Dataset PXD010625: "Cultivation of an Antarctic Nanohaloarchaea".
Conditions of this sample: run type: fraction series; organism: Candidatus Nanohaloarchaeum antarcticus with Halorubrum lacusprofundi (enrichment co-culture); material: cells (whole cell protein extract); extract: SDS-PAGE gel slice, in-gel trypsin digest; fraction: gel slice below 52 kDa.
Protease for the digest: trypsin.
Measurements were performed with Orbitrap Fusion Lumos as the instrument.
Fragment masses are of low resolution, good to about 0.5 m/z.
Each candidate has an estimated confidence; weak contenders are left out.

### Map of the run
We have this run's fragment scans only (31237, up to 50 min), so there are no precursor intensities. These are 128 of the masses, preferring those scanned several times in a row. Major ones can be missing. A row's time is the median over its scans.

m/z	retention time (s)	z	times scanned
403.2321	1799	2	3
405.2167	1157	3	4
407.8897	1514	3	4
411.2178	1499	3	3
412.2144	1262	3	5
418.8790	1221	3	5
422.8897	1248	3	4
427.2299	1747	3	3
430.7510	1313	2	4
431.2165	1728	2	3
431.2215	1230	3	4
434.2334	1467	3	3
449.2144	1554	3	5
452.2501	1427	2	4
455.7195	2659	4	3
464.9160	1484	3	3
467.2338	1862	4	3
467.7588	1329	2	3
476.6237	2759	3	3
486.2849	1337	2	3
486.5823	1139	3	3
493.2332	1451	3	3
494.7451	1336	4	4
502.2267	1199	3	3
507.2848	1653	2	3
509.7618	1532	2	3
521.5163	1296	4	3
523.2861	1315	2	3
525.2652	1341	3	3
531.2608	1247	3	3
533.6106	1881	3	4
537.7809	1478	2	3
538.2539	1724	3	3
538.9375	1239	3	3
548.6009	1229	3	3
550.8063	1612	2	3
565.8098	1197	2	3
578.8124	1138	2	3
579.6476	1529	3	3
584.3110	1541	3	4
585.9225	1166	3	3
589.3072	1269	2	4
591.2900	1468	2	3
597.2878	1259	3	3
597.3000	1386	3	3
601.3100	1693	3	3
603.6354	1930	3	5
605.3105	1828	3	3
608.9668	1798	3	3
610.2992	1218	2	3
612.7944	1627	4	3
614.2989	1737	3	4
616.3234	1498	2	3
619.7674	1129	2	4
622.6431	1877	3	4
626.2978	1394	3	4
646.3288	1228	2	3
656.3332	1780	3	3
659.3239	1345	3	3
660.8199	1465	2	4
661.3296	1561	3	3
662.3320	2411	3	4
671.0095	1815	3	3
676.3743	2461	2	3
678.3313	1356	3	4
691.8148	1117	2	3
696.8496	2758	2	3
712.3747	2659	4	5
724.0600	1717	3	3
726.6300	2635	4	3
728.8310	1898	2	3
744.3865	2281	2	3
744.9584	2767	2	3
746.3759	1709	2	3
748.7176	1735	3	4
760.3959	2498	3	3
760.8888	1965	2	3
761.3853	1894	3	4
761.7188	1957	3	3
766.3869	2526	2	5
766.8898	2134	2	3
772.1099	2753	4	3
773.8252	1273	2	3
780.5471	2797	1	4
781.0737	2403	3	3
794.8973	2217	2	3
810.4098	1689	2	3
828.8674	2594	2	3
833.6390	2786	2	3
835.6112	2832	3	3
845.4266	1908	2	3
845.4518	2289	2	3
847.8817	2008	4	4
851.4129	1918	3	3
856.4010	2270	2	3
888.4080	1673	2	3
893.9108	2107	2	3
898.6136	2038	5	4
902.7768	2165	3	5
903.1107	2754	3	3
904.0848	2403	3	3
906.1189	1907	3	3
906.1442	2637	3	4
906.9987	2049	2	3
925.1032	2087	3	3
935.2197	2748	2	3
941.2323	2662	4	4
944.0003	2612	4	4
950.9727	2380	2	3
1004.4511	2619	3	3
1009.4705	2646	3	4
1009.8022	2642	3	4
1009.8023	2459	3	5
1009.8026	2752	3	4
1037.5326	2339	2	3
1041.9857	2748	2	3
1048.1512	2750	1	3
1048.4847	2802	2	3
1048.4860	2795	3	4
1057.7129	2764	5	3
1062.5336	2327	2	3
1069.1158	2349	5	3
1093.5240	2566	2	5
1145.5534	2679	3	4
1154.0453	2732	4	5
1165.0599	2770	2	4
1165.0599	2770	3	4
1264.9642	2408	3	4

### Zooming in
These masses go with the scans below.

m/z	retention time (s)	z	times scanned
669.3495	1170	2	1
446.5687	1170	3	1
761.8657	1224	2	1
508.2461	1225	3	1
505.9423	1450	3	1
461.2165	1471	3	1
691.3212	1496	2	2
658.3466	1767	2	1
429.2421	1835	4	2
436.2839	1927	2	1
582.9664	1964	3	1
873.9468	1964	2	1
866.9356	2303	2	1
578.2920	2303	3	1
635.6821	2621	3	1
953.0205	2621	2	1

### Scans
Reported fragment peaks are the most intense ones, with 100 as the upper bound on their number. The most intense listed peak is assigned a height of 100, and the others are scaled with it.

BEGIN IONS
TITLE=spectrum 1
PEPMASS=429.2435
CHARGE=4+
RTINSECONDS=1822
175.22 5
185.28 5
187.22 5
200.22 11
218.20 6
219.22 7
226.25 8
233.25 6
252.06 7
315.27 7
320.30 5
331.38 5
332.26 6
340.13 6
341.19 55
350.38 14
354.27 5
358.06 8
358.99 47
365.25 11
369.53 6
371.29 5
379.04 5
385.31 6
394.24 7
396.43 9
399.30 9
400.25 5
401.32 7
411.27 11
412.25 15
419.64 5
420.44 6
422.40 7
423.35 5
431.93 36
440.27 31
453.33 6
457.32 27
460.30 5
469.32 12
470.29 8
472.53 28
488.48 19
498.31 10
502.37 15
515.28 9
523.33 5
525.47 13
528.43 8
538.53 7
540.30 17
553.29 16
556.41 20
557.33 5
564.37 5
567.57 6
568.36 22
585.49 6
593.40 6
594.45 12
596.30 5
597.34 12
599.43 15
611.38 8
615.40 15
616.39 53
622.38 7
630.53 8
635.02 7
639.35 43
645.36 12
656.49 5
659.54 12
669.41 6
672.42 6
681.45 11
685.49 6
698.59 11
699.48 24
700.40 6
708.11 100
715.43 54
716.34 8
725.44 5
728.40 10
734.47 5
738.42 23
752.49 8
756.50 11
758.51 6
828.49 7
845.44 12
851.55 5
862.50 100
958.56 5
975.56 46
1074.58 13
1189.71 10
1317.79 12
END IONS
Peak identities: {"218.20": "y2", "365.25": "y3", "502.37": "y4", "616.39": "y5", "715.43": "y6", "862.50": "y7", "431.93": "y7^2+", "975.56": "y8", "488.48": "y8^2+", "1074.58": "y9", "358.99": "y9^3+", "1189.71": "y10", "1317.79": "y12", "659.54": "y12^2+", "440.27": "y12^3+", "708.11": "y13^2+", "472.53": "y13^3+", "515.28": "y14^3+", "396.43": "b4", "453.33": "b5", "639.35": "b7", "738.42": "b8", "851.55": "b9", "200.22": "y2-H2O", "845.44": "y7-NH3", "958.56": "y8-NH3", "540.30": "b11-H2O^2+", "597.34": "b12-H2O^2+", "611.38": "a7", "716.34": "y6 M+1"}
Suggested sequence: VAKPGADVIFVNHFAK selected as M+1
Confidence in the match: very high, 99%

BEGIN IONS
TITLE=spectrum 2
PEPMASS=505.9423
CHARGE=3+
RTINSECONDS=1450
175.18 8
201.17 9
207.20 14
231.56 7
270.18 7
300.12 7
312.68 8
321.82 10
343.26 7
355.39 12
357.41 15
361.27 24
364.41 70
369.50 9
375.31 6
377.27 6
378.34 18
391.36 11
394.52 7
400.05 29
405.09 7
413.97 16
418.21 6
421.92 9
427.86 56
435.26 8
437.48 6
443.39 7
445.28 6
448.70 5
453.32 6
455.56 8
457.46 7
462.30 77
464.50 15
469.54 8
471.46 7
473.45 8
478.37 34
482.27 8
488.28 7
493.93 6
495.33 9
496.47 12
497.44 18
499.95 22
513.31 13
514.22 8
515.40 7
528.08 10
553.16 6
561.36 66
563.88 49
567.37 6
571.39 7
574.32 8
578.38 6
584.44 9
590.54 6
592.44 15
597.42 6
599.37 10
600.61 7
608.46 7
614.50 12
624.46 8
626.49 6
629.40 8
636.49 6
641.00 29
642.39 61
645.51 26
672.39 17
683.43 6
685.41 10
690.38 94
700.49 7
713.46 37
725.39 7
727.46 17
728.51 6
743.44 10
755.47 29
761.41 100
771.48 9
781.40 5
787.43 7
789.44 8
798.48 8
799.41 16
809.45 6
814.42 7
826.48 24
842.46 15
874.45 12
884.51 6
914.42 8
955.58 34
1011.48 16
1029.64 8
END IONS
Peak identities: {"175.18": "y1", "361.27": "y3", "462.30": "y4", "561.36": "y5", "690.38": "y6", "761.41": "y7", "874.45": "y8", "513.31": "b4", "642.39": "b5", "321.82": "b5^2+", "755.47": "b6", "378.34": "b6^2+", "826.48": "b7", "413.97": "b7^2+", "955.58": "b8", "478.37": "b8^2+", "528.08": "b9^2+", "578.38": "b10^2+", "343.26": "y3-H2O", "445.28": "y4-NH3", "743.44": "y7-H2O", "495.33": "b4-H2O", "624.46": "b5-H2O", "809.45": "b7-NH3", "499.95": "prec-H2O^3+"}
Suggested sequence: RKVEEIAEVTGER
Confidence in the match: very high, 99%

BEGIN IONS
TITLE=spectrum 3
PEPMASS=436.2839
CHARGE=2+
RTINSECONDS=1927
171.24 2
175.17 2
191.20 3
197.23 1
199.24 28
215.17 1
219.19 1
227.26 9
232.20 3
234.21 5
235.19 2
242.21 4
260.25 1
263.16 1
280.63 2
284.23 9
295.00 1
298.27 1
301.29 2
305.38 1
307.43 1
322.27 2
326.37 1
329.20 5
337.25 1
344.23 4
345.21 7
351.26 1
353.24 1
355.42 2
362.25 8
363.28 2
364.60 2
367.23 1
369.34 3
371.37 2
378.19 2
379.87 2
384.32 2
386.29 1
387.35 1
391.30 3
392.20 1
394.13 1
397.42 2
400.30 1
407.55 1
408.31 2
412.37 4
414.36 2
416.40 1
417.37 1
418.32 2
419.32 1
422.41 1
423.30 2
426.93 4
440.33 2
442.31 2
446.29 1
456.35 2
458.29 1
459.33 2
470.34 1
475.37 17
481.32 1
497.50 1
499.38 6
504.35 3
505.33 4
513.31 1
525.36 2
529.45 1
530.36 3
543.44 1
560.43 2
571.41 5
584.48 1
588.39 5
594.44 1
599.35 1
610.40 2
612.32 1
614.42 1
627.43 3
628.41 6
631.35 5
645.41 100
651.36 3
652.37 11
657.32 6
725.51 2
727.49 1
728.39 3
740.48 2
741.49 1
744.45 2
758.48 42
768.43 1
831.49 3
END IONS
Peak identities: {"234.21": "y2", "362.25": "y3", "475.37": "y4", "588.39": "y5", "645.41": "y6", "758.48": "y7", "379.87": "y7^2+", "227.26": "b2", "284.23": "b3", "344.23": "y3-H2O", "345.21": "y3-NH3", "571.41": "y5-NH3", "627.43": "y6-H2O", "628.41": "y6-NH3", "740.48": "y7-H2O", "199.24": "a2", "369.34": "a4", "363.28": "y3 M+1"}
Suggested sequence: ILGILQSK
Confidence in the match: very high, 99%

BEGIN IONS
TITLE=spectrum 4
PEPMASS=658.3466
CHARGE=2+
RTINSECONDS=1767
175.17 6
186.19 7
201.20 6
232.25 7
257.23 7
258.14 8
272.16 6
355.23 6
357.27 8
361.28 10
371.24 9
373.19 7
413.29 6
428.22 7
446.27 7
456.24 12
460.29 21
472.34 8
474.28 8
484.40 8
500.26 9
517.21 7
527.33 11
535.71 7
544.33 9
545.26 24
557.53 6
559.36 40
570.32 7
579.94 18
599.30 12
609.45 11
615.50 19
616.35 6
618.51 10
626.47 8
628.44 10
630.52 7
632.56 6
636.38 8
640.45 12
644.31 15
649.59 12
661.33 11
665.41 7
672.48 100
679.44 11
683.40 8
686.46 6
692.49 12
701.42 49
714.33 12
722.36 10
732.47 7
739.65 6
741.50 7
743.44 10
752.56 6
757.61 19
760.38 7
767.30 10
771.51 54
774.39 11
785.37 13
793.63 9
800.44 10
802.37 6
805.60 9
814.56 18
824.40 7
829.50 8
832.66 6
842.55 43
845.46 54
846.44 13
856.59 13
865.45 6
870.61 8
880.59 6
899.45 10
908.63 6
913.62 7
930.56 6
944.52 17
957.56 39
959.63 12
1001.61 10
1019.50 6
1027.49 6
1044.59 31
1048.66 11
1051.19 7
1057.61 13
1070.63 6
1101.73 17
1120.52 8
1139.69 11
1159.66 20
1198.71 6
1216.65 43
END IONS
Peak identities: {"175.17": "y1", "232.25": "y2", "361.28": "y3", "460.29": "y4", "559.36": "y5", "672.48": "y6", "771.51": "y7", "842.55": "y8", "957.56": "y9", "1044.59": "y10", "1159.66": "y11", "1216.65": "y12", "272.16": "b3", "474.28": "b5", "545.26": "b6", "644.31": "b7", "856.59": "b9", "1027.49": "y10-NH3", "1198.71": "y12-H2O", "456.24": "b5-H2O", "527.33": "b6-H2O", "446.27": "a5", "517.21": "a6", "649.59": "prec-H2O^2+"}
Suggested sequence: VGDSDAVIVVEGR
Confidence in the match: very high, 99%

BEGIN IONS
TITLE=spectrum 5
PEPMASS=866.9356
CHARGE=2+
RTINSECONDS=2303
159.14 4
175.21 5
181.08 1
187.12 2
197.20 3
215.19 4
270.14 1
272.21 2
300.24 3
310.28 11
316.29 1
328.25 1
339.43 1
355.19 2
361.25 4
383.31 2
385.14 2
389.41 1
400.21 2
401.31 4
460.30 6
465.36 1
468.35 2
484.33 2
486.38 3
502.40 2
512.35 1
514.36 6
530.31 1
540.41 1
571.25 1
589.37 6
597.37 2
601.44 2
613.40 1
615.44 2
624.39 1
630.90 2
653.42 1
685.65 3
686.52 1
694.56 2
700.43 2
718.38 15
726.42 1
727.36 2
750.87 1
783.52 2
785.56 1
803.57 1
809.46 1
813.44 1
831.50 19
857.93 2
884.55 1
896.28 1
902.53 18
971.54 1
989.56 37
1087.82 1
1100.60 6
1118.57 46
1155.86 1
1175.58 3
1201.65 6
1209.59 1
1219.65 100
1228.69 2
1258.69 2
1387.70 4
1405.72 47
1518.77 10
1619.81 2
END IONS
Peak identities: {"175.21": "y1", "361.25": "y3", "460.30": "y4", "589.37": "y5", "718.38": "y6", "989.56": "y9", "1118.57": "y10", "1219.65": "y11", "1405.72": "y12", "1518.77": "y13", "215.19": "b2", "514.36": "b4", "272.21": "y2-H2O", "700.43": "y6-H2O", "1100.60": "y10-H2O", "1201.65": "y11-H2O", "1387.70": "y12-H2O", "197.20": "b2-H2O", "310.28": "b3-H2O", "597.37": "b5-H2O", "187.12": "a2", "300.24": "a3", "486.38": "a4", "831.50": "y7 or b7", "902.53": "y8 or b8", "857.93": "prec-H2O^2+", "159.14": "immonium W"}
Suggested sequence: LTLWTESAIEEVADR
Confidence in the match: high, 90%

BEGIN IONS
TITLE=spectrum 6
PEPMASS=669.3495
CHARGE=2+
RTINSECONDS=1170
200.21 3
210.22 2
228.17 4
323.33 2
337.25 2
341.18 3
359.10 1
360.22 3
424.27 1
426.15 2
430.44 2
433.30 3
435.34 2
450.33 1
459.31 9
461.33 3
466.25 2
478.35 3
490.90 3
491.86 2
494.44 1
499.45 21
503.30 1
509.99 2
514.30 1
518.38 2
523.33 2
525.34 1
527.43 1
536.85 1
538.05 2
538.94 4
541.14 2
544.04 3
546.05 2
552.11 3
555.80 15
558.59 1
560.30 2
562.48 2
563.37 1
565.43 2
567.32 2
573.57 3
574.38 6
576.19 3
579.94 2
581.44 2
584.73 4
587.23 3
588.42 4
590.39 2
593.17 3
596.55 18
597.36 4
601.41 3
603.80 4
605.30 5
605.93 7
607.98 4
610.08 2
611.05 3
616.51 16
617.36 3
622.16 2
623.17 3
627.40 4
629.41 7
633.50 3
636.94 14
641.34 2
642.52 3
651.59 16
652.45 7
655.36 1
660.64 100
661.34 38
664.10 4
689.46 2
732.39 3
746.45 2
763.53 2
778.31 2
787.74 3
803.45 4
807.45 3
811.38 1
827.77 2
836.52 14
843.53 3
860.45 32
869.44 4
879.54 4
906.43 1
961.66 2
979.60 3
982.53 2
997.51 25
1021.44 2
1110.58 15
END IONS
Peak identities: {"360.22": "y3", "459.31": "y4", "574.38": "y5", "803.45": "y7", "860.45": "y8", "997.51": "y9", "499.45": "y9^2+", "1110.58": "y10", "555.80": "y10^2+", "605.30": "y11^2+", "228.17": "b2", "341.18": "b3", "478.35": "b4", "879.54": "b8", "979.60": "y9-H2O", "461.33": "b4-NH3", "746.45": "b7-H2O", "200.21": "a2", "596.55": "b11^2+ or y11-H2O^2+", "660.64": "prec-H2O^2+", "661.34": "prec-NH3^2+"}
Suggested sequence: QVIHGNDDVGRK
Confidence in the match: very high, 99%

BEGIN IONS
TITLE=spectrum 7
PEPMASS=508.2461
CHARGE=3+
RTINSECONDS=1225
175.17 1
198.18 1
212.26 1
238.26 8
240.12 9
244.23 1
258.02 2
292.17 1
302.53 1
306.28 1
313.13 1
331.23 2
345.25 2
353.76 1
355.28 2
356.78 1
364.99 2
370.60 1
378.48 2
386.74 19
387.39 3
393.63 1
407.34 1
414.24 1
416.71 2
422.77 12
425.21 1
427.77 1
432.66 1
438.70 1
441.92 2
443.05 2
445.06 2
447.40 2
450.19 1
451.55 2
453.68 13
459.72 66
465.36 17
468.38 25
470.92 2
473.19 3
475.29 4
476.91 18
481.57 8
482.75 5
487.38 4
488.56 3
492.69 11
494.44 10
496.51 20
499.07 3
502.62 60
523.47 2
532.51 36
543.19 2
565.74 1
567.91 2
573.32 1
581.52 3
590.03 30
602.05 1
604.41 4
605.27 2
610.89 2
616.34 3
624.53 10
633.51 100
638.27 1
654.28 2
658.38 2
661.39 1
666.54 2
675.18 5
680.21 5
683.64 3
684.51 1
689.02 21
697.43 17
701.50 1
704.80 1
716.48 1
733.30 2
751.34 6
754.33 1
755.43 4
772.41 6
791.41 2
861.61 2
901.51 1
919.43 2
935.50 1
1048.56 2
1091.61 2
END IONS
Peak identities: {"475.29": "y4", "238.26": "y4^2+", "604.41": "y5", "772.41": "y7", "386.74": "y7^2+", "468.38": "y8^2+", "532.51": "y9^2+", "590.03": "y10^2+", "633.51": "y11^2+", "422.77": "y11^3+", "697.43": "y12^2+", "465.36": "y12^3+", "751.34": "b6", "919.43": "b8", "1048.56": "b9", "624.53": "y11-H2O^2+", "240.12": "b2-H2O", "733.30": "b6-H2O", "502.62": "prec-H2O^3+", "605.27": "y5 M+1"}
Suggested sequence: (+42.01)-SQSDKYPAESGRR
Confidence in the match: very high, 99%

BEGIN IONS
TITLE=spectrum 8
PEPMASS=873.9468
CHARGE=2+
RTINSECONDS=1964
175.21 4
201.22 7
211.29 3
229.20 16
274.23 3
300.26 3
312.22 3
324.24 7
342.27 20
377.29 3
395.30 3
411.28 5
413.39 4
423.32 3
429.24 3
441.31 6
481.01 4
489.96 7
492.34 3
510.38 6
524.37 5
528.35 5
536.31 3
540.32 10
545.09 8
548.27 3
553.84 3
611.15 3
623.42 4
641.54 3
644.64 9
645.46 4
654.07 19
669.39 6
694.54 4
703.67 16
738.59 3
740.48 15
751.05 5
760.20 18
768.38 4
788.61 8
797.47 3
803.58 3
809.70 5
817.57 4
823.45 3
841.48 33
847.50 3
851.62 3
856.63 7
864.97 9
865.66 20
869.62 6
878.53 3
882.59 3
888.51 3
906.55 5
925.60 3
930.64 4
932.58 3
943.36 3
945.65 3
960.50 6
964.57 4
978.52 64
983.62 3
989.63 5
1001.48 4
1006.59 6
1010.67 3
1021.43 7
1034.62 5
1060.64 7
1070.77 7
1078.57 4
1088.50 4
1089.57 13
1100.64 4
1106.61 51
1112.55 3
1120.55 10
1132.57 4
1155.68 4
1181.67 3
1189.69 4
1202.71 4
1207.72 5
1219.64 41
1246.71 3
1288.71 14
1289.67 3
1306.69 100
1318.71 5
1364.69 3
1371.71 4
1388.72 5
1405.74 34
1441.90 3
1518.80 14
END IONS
Peak identities: {"175.21": "y1", "377.29": "y3", "540.32": "y4", "669.39": "y5", "740.48": "y6", "841.48": "y7", "978.52": "y8", "1106.61": "y9", "553.84": "y9^2+", "1219.64": "y10", "1306.69": "y11", "654.07": "y11^2+", "1405.74": "y12", "703.67": "y12^2+", "1518.80": "y13", "760.20": "y13^2+", "229.20": "b2", "342.27": "b3", "441.31": "b4", "528.35": "b5", "641.54": "b6", "906.55": "b8", "1078.57": "b10", "1207.72": "b11", "1441.90": "b13", "823.45": "y7-H2O", "960.50": "y8-H2O", "1088.50": "y9-H2O", "1089.57": "y9-NH3", "545.09": "y9-H2O^2+", "1202.71": "y10-NH3", "1288.71": "y11-H2O", "1388.72": "y12-NH3", "324.24": "b3-H2O", "423.32": "b4-H2O", "510.38": "b5-H2O", "623.42": "b6-H2O", "888.51": "b8-H2O", "989.63": "b9-H2O", "1060.64": "b10-H2O", "1189.69": "b11-H2O", "201.22": "a2", "413.39": "a4", "878.53": "a8", "864.97": "prec-H2O^2+"}
Suggested sequence: EVLVSLQHTAEYAMR
Confidence in the match: very high, 99%

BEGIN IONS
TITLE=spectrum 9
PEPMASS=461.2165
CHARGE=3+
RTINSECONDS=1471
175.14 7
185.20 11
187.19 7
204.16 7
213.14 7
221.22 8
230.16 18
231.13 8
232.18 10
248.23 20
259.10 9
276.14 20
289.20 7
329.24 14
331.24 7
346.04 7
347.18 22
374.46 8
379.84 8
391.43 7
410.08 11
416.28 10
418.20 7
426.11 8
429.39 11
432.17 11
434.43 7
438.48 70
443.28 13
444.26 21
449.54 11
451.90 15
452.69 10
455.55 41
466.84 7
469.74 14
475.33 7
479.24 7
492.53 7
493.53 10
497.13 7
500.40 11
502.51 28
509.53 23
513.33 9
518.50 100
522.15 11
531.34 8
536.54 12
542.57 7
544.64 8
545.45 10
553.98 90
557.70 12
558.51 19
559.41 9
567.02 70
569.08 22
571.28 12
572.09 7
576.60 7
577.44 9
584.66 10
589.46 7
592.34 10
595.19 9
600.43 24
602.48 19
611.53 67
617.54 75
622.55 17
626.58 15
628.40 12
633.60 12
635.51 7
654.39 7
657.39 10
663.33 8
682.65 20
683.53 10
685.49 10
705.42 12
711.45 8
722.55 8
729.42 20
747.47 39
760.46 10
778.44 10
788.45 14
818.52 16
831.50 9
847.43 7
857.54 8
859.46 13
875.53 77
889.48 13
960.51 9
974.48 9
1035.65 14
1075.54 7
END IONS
Peak identities: {"248.23": "y2", "444.26": "y4", "600.43": "y5", "747.47": "y6", "374.46": "y6^2+", "818.52": "y7", "875.53": "y8", "438.48": "y8^2+", "1035.65": "y9", "553.98": "y10^2+", "611.53": "y11^2+", "276.14": "b2", "469.74": "b8^2+", "230.16": "y2-H2O", "329.24": "y3-H2O", "857.54": "y8-H2O", "347.18": "y3 or b3", "518.50": "y9^2+ or b9^2+", "455.55": "prec-H2O^3+"}
Suggested sequence: C(+57.02)DAC(+57.02)GAFRPVTK
Confidence in the match: very high, 99%

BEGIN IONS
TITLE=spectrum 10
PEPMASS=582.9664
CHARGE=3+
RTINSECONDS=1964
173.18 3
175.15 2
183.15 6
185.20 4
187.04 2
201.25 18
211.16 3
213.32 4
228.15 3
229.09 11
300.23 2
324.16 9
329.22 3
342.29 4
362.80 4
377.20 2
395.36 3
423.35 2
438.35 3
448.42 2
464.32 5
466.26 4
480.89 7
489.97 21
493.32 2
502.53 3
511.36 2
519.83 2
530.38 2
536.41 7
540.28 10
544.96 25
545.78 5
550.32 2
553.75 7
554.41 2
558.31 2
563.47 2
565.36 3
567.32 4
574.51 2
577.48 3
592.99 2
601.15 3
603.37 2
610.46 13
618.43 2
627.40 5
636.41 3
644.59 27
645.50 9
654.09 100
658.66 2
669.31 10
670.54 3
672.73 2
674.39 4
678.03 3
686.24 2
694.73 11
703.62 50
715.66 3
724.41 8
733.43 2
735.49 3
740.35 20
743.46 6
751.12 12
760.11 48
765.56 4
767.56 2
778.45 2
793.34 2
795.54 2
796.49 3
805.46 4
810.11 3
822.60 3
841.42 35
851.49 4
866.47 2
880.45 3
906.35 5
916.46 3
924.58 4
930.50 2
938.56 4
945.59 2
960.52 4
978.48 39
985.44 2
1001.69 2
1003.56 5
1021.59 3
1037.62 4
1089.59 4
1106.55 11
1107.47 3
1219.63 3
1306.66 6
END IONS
Same neutral mass as scan 8, at another charge and at about the same time. The peaks in common include scan 8's y8, y9, y9^2+, y10, y11, y11^2+, y12^2+ and y13^2+.
Peak identities: {"175.15": "y1", "377.20": "y3", "540.28": "y4", "669.31": "y5", "740.35": "y6", "841.42": "y7", "978.48": "y8", "489.97": "y8^2+", "1106.55": "y9", "553.75": "y9^2+", "1219.63": "y10", "610.46": "y10^2+", "1306.66": "y11", "654.09": "y11^2+", "703.62": "y12^2+", "760.11": "y13^2+", "229.09": "b2", "342.29": "b3", "544.96": "y9-H2O^2+", "751.12": "y13-H2O^2+", "211.16": "b2-H2O", "324.16": "b3-H2O", "201.25": "a2", "1107.47": "y9 M+1"}
Suggested sequence: EVLVSLQHTAEYAMR
Confidence in the match: very high, 99%

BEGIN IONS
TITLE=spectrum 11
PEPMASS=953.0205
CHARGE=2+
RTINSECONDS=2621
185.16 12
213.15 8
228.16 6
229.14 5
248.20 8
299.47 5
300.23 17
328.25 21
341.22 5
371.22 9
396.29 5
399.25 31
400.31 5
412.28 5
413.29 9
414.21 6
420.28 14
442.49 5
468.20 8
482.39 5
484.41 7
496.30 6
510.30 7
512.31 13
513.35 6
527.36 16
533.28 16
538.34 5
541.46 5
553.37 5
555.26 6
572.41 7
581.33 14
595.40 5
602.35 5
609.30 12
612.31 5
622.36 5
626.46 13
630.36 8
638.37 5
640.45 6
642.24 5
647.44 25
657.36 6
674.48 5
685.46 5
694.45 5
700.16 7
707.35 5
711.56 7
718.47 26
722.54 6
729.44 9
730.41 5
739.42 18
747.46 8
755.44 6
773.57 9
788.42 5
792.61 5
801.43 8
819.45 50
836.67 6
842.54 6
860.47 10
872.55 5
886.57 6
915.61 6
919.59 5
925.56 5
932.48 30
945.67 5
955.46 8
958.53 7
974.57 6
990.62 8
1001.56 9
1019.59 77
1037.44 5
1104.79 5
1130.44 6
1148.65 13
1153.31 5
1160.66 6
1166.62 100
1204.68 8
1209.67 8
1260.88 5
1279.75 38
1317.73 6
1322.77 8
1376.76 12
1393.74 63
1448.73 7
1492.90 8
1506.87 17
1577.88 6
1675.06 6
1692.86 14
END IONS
Peak identities: {"248.20": "y2", "420.28": "y4", "533.28": "y5", "647.44": "y6", "718.47": "y7", "819.45": "y8", "932.48": "y9", "1019.59": "y10", "510.30": "y10^2+", "1166.62": "y11", "1279.75": "y12", "640.45": "y12^2+", "1393.74": "y13", "1506.87": "y14", "1577.88": "y15", "1692.86": "y16", "213.15": "b2", "328.25": "b3", "399.25": "b4", "512.31": "b5", "626.46": "b6", "739.42": "b7", "886.57": "b8", "630.36": "y6-NH3", "801.43": "y8-H2O", "1001.56": "y10-H2O", "1148.65": "y11-H2O", "1376.76": "y13-NH3", "609.30": "b6-NH3", "722.54": "b7-NH3", "955.46": "b9-H2O", "185.16": "a2", "300.23": "a3", "371.22": "a4", "484.41": "a5", "711.56": "a7", "400.31": "b4 M+1", "513.35": "b5 M+1"}
Suggested sequence: VIDALNLFSITANLGDTK
Confidence in the match: very high, 99%

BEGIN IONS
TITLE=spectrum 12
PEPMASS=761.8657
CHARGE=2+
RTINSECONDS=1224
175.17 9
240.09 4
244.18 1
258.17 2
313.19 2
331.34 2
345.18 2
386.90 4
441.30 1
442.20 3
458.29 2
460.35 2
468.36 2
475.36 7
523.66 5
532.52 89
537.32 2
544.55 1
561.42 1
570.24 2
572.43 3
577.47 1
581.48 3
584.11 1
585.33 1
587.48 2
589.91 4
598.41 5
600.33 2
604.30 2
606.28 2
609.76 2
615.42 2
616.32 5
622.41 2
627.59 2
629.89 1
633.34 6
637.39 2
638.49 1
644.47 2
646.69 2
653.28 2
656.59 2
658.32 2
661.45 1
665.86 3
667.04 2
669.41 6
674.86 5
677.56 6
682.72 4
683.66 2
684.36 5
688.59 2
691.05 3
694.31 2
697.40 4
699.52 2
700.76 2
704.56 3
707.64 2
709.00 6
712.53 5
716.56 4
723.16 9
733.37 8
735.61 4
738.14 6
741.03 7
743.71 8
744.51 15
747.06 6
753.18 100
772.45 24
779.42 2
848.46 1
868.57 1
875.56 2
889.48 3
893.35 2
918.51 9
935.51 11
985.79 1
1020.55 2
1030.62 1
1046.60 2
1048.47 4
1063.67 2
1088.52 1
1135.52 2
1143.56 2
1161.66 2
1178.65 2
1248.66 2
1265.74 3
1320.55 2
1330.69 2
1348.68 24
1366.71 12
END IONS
Same neutral mass as scan 7, at another charge and at about the same time. Recurring here: scan 7's y4, y7, y7^2+, y8^2+, y9^2+, y10^2+, y11^2+ and y12^2+.
Peak identities: {"175.17": "y1", "331.34": "y2", "475.36": "y4", "772.45": "y7", "386.90": "y7^2+", "935.51": "y8", "468.36": "y8^2+", "1063.67": "y9", "532.52": "y9^2+", "1178.65": "y10", "589.91": "y10^2+", "1265.74": "y11", "633.34": "y11^2+", "697.40": "y12^2+", "345.18": "b3", "1048.47": "b9", "1348.68": "b12", "313.19": "y2-H2O", "658.32": "y6-NH3", "918.51": "y8-NH3", "1248.66": "y11-NH3", "240.09": "b2-H2O", "442.20": "b4-H2O", "733.37": "b6-H2O", "1330.69": "b12-H2O", "753.18": "prec-H2O^2+"}
Suggested sequence: (+42.01)-SQSDKYPAESGRR
Confidence in the match: very high, 99%

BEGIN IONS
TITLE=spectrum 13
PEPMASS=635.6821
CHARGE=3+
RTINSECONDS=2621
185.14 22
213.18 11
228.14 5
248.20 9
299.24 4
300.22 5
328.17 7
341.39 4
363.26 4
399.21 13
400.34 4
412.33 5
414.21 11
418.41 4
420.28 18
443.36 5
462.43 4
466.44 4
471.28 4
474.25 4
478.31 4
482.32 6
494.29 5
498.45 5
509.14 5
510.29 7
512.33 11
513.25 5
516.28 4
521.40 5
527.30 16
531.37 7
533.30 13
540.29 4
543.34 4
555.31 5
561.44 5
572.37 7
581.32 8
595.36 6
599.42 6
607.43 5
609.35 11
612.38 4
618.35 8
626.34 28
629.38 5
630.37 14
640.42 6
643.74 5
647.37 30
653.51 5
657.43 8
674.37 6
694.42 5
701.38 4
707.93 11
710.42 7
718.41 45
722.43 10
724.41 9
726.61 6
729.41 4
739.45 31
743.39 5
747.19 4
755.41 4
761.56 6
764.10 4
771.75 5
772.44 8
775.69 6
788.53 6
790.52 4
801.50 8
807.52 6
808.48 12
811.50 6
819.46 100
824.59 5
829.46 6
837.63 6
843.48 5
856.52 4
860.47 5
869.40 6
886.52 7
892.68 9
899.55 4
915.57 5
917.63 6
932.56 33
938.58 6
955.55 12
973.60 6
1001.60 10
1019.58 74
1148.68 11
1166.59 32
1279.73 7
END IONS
The same neutral mass as scan 11, in a different charge state and at about the same time. The peaks in common include scan 11's y7, y8, y9, y10, y10^2+, y11, y12 and y12^2+.
Peak identities: {"248.20": "y2", "363.26": "y3", "420.28": "y4", "533.30": "y5", "647.37": "y6", "718.41": "y7", "819.46": "y8", "932.56": "y9", "1019.58": "y10", "510.29": "y10^2+", "1166.59": "y11", "1279.73": "y12", "640.42": "y12^2+", "213.18": "b2", "328.17": "b3", "399.21": "b4", "512.33": "b5", "626.34": "b6", "739.45": "b7", "886.52": "b8", "973.60": "b9", "743.39": "b14^2+", "829.46": "b16^2+", "516.28": "y5-NH3", "629.38": "y6-H2O", "701.38": "y7-NH3", "1001.60": "y10-H2O", "494.29": "b5-H2O", "609.35": "b6-NH3", "722.43": "b7-NH3", "955.55": "b9-H2O", "185.14": "a2", "300.22": "a3", "400.34": "b4 M+1"}
Suggested sequence: VIDALNLFSITANLGDTK
Confidence in the match: very high, 99%

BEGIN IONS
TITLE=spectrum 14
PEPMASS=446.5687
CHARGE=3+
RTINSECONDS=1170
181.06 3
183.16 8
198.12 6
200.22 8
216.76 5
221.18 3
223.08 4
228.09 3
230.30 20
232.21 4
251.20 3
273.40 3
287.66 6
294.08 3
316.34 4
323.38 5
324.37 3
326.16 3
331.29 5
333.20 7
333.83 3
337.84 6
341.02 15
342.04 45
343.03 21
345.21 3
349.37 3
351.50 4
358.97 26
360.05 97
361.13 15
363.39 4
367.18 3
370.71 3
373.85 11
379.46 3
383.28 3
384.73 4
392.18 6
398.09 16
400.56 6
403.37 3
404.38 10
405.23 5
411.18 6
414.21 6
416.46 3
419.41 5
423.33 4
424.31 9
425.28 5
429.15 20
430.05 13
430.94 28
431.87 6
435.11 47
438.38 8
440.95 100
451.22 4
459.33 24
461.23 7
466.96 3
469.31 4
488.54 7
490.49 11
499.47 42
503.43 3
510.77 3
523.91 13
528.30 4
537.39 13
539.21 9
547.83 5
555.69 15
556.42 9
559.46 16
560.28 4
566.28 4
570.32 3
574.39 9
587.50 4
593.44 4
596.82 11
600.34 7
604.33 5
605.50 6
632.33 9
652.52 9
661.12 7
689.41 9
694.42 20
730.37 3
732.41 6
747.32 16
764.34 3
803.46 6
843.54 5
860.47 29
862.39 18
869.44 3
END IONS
The same neutral mass as scan 6, in a different charge state and at about the same time. The peaks in common include that scan's b3, y3, y4, y5, y7, y8, y9^2+ and y10^2+.
Peak identities: {"360.05": "y3", "459.33": "y4", "574.39": "y5", "689.41": "y6", "803.46": "y7", "860.47": "y8", "430.94": "y8^2+", "499.47": "y9^2+", "555.69": "y10^2+", "228.09": "b2", "341.02": "b3", "764.34": "b7", "342.04": "y3-H2O", "373.85": "b7-H2O^2+", "398.09": "b11^3+ or y11-H2O^3+", "440.95": "prec-H2O^3+", "361.13": "y3 M+1"}
Suggested sequence: QVIHGNDDVGRK
Confidence in the match: very high, 99%

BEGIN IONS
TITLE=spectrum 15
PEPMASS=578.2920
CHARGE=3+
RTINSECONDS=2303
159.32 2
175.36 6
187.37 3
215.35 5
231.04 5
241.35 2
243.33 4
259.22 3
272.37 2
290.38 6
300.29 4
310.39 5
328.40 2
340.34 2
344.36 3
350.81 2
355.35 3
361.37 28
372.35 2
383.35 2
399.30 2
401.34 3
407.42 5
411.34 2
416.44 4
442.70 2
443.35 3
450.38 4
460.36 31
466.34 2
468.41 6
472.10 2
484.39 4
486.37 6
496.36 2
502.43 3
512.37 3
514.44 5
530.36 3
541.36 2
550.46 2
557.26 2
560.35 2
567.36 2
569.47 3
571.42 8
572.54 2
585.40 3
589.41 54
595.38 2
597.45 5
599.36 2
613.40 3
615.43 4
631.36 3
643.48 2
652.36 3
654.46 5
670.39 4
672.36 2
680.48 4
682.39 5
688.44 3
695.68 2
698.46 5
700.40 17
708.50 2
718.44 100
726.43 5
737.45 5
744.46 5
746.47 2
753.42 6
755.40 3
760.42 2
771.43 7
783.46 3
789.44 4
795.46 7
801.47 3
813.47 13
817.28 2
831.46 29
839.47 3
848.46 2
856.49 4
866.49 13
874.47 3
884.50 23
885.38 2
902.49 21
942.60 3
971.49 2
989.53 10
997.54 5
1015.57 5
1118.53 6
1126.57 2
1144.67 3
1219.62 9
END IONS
Same neutral mass as scan 5, at another charge and at about the same time. Shared peaks include scan 5's b4, y3, y4, y5, y6, y9, y10 and y11.
Peak identities: {"361.37": "y3", "460.36": "y4", "589.41": "y5", "718.44": "y6", "989.53": "y9", "1118.53": "y10", "1219.62": "y11", "514.44": "b4", "615.43": "b5", "744.46": "b6", "1015.57": "b9", "1144.67": "b10", "571.42": "y5-H2O", "700.40": "y6-H2O", "597.45": "b5-H2O", "726.43": "b6-H2O", "300.29": "a3", "813.47": "b7-H2O or y7-H2O", "831.46": "y7 or b7", "884.50": "b8-H2O or y8-H2O", "902.49": "y8 or b8", "572.54": "y5-H2O M+1"}
Suggested sequence: LTLWTESAIEEVADR
Confidence in the match: high, 90%

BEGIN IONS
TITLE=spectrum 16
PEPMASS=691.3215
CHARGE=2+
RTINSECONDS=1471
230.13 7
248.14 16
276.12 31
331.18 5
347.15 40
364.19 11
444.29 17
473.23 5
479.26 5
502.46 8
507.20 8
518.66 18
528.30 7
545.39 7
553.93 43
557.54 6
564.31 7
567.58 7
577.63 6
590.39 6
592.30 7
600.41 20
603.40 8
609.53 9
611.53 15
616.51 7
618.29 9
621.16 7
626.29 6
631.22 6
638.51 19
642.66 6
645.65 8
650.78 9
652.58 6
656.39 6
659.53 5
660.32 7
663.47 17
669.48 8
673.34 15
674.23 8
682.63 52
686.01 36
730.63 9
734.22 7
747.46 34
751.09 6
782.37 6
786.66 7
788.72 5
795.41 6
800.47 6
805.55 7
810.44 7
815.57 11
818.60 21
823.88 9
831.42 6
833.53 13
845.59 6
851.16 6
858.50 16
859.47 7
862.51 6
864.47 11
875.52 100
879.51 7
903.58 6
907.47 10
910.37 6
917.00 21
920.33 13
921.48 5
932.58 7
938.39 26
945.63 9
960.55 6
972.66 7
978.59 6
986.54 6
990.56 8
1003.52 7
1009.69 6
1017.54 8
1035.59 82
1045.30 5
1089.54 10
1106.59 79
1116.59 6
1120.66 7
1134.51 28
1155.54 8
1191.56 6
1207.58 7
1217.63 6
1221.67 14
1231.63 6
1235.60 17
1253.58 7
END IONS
Same neutral mass as scan 9, in a different charge state and at about the same time. Recurring here: that scan's y4, y5, y6, y7, y8, y9, y10^2+ and y11^2+.
Peak identities: {"444.29": "y4", "600.41": "y5", "747.46": "y6", "818.60": "y7", "875.52": "y8", "1035.59": "y9", "1106.59": "y10", "553.93": "y10^2+", "1221.67": "y11", "611.53": "y11^2+", "276.12": "b2", "347.15": "b3", "507.20": "b4", "564.31": "b5", "782.37": "b7", "938.39": "b8", "1134.51": "b10", "1235.60": "b11", "618.29": "b11^2+", "800.47": "y7-H2O", "858.50": "y8-NH3", "1089.54": "y10-NH3", "920.33": "b8-H2O", "1116.59": "b10-H2O", "1217.63": "b11-H2O", "479.26": "a4", "910.37": "a8", "1207.58": "a11", "248.14": "y2 or a2", "682.63": "prec-H2O^2+", "859.47": "y8-NH3 M+1"}
Suggested sequence: C(+57.02)DAC(+57.02)GAFRPVTK
Confidence in the match: very high, 99%

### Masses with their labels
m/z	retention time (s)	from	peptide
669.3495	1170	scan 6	QVIHGNDDVGRK
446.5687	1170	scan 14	QVIHGNDDVGRK
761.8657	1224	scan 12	(+42.01)-SQSDKYPAESGRR
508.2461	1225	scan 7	(+42.01)-SQSDKYPAESGRR
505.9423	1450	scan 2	RKVEEIAEVTGER
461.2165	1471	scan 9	C(+57.02)DAC(+57.02)GAFRPVTK
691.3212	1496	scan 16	C(+57.02)DAC(+57.02)GAFRPVTK
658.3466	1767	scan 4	VGDSDAVIVVEGR
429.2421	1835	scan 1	VAKPGADVIFVNHFAK selected as M+1
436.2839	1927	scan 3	ILGILQSK
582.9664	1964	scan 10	EVLVSLQHTAEYAMR
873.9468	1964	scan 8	EVLVSLQHTAEYAMR
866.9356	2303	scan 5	LTLWTESAIEEVADR
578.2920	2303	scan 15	LTLWTESAIEEVADR
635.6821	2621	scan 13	VIDALNLFSITANLGDTK
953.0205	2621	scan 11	VIDALNLFSITANLGDTK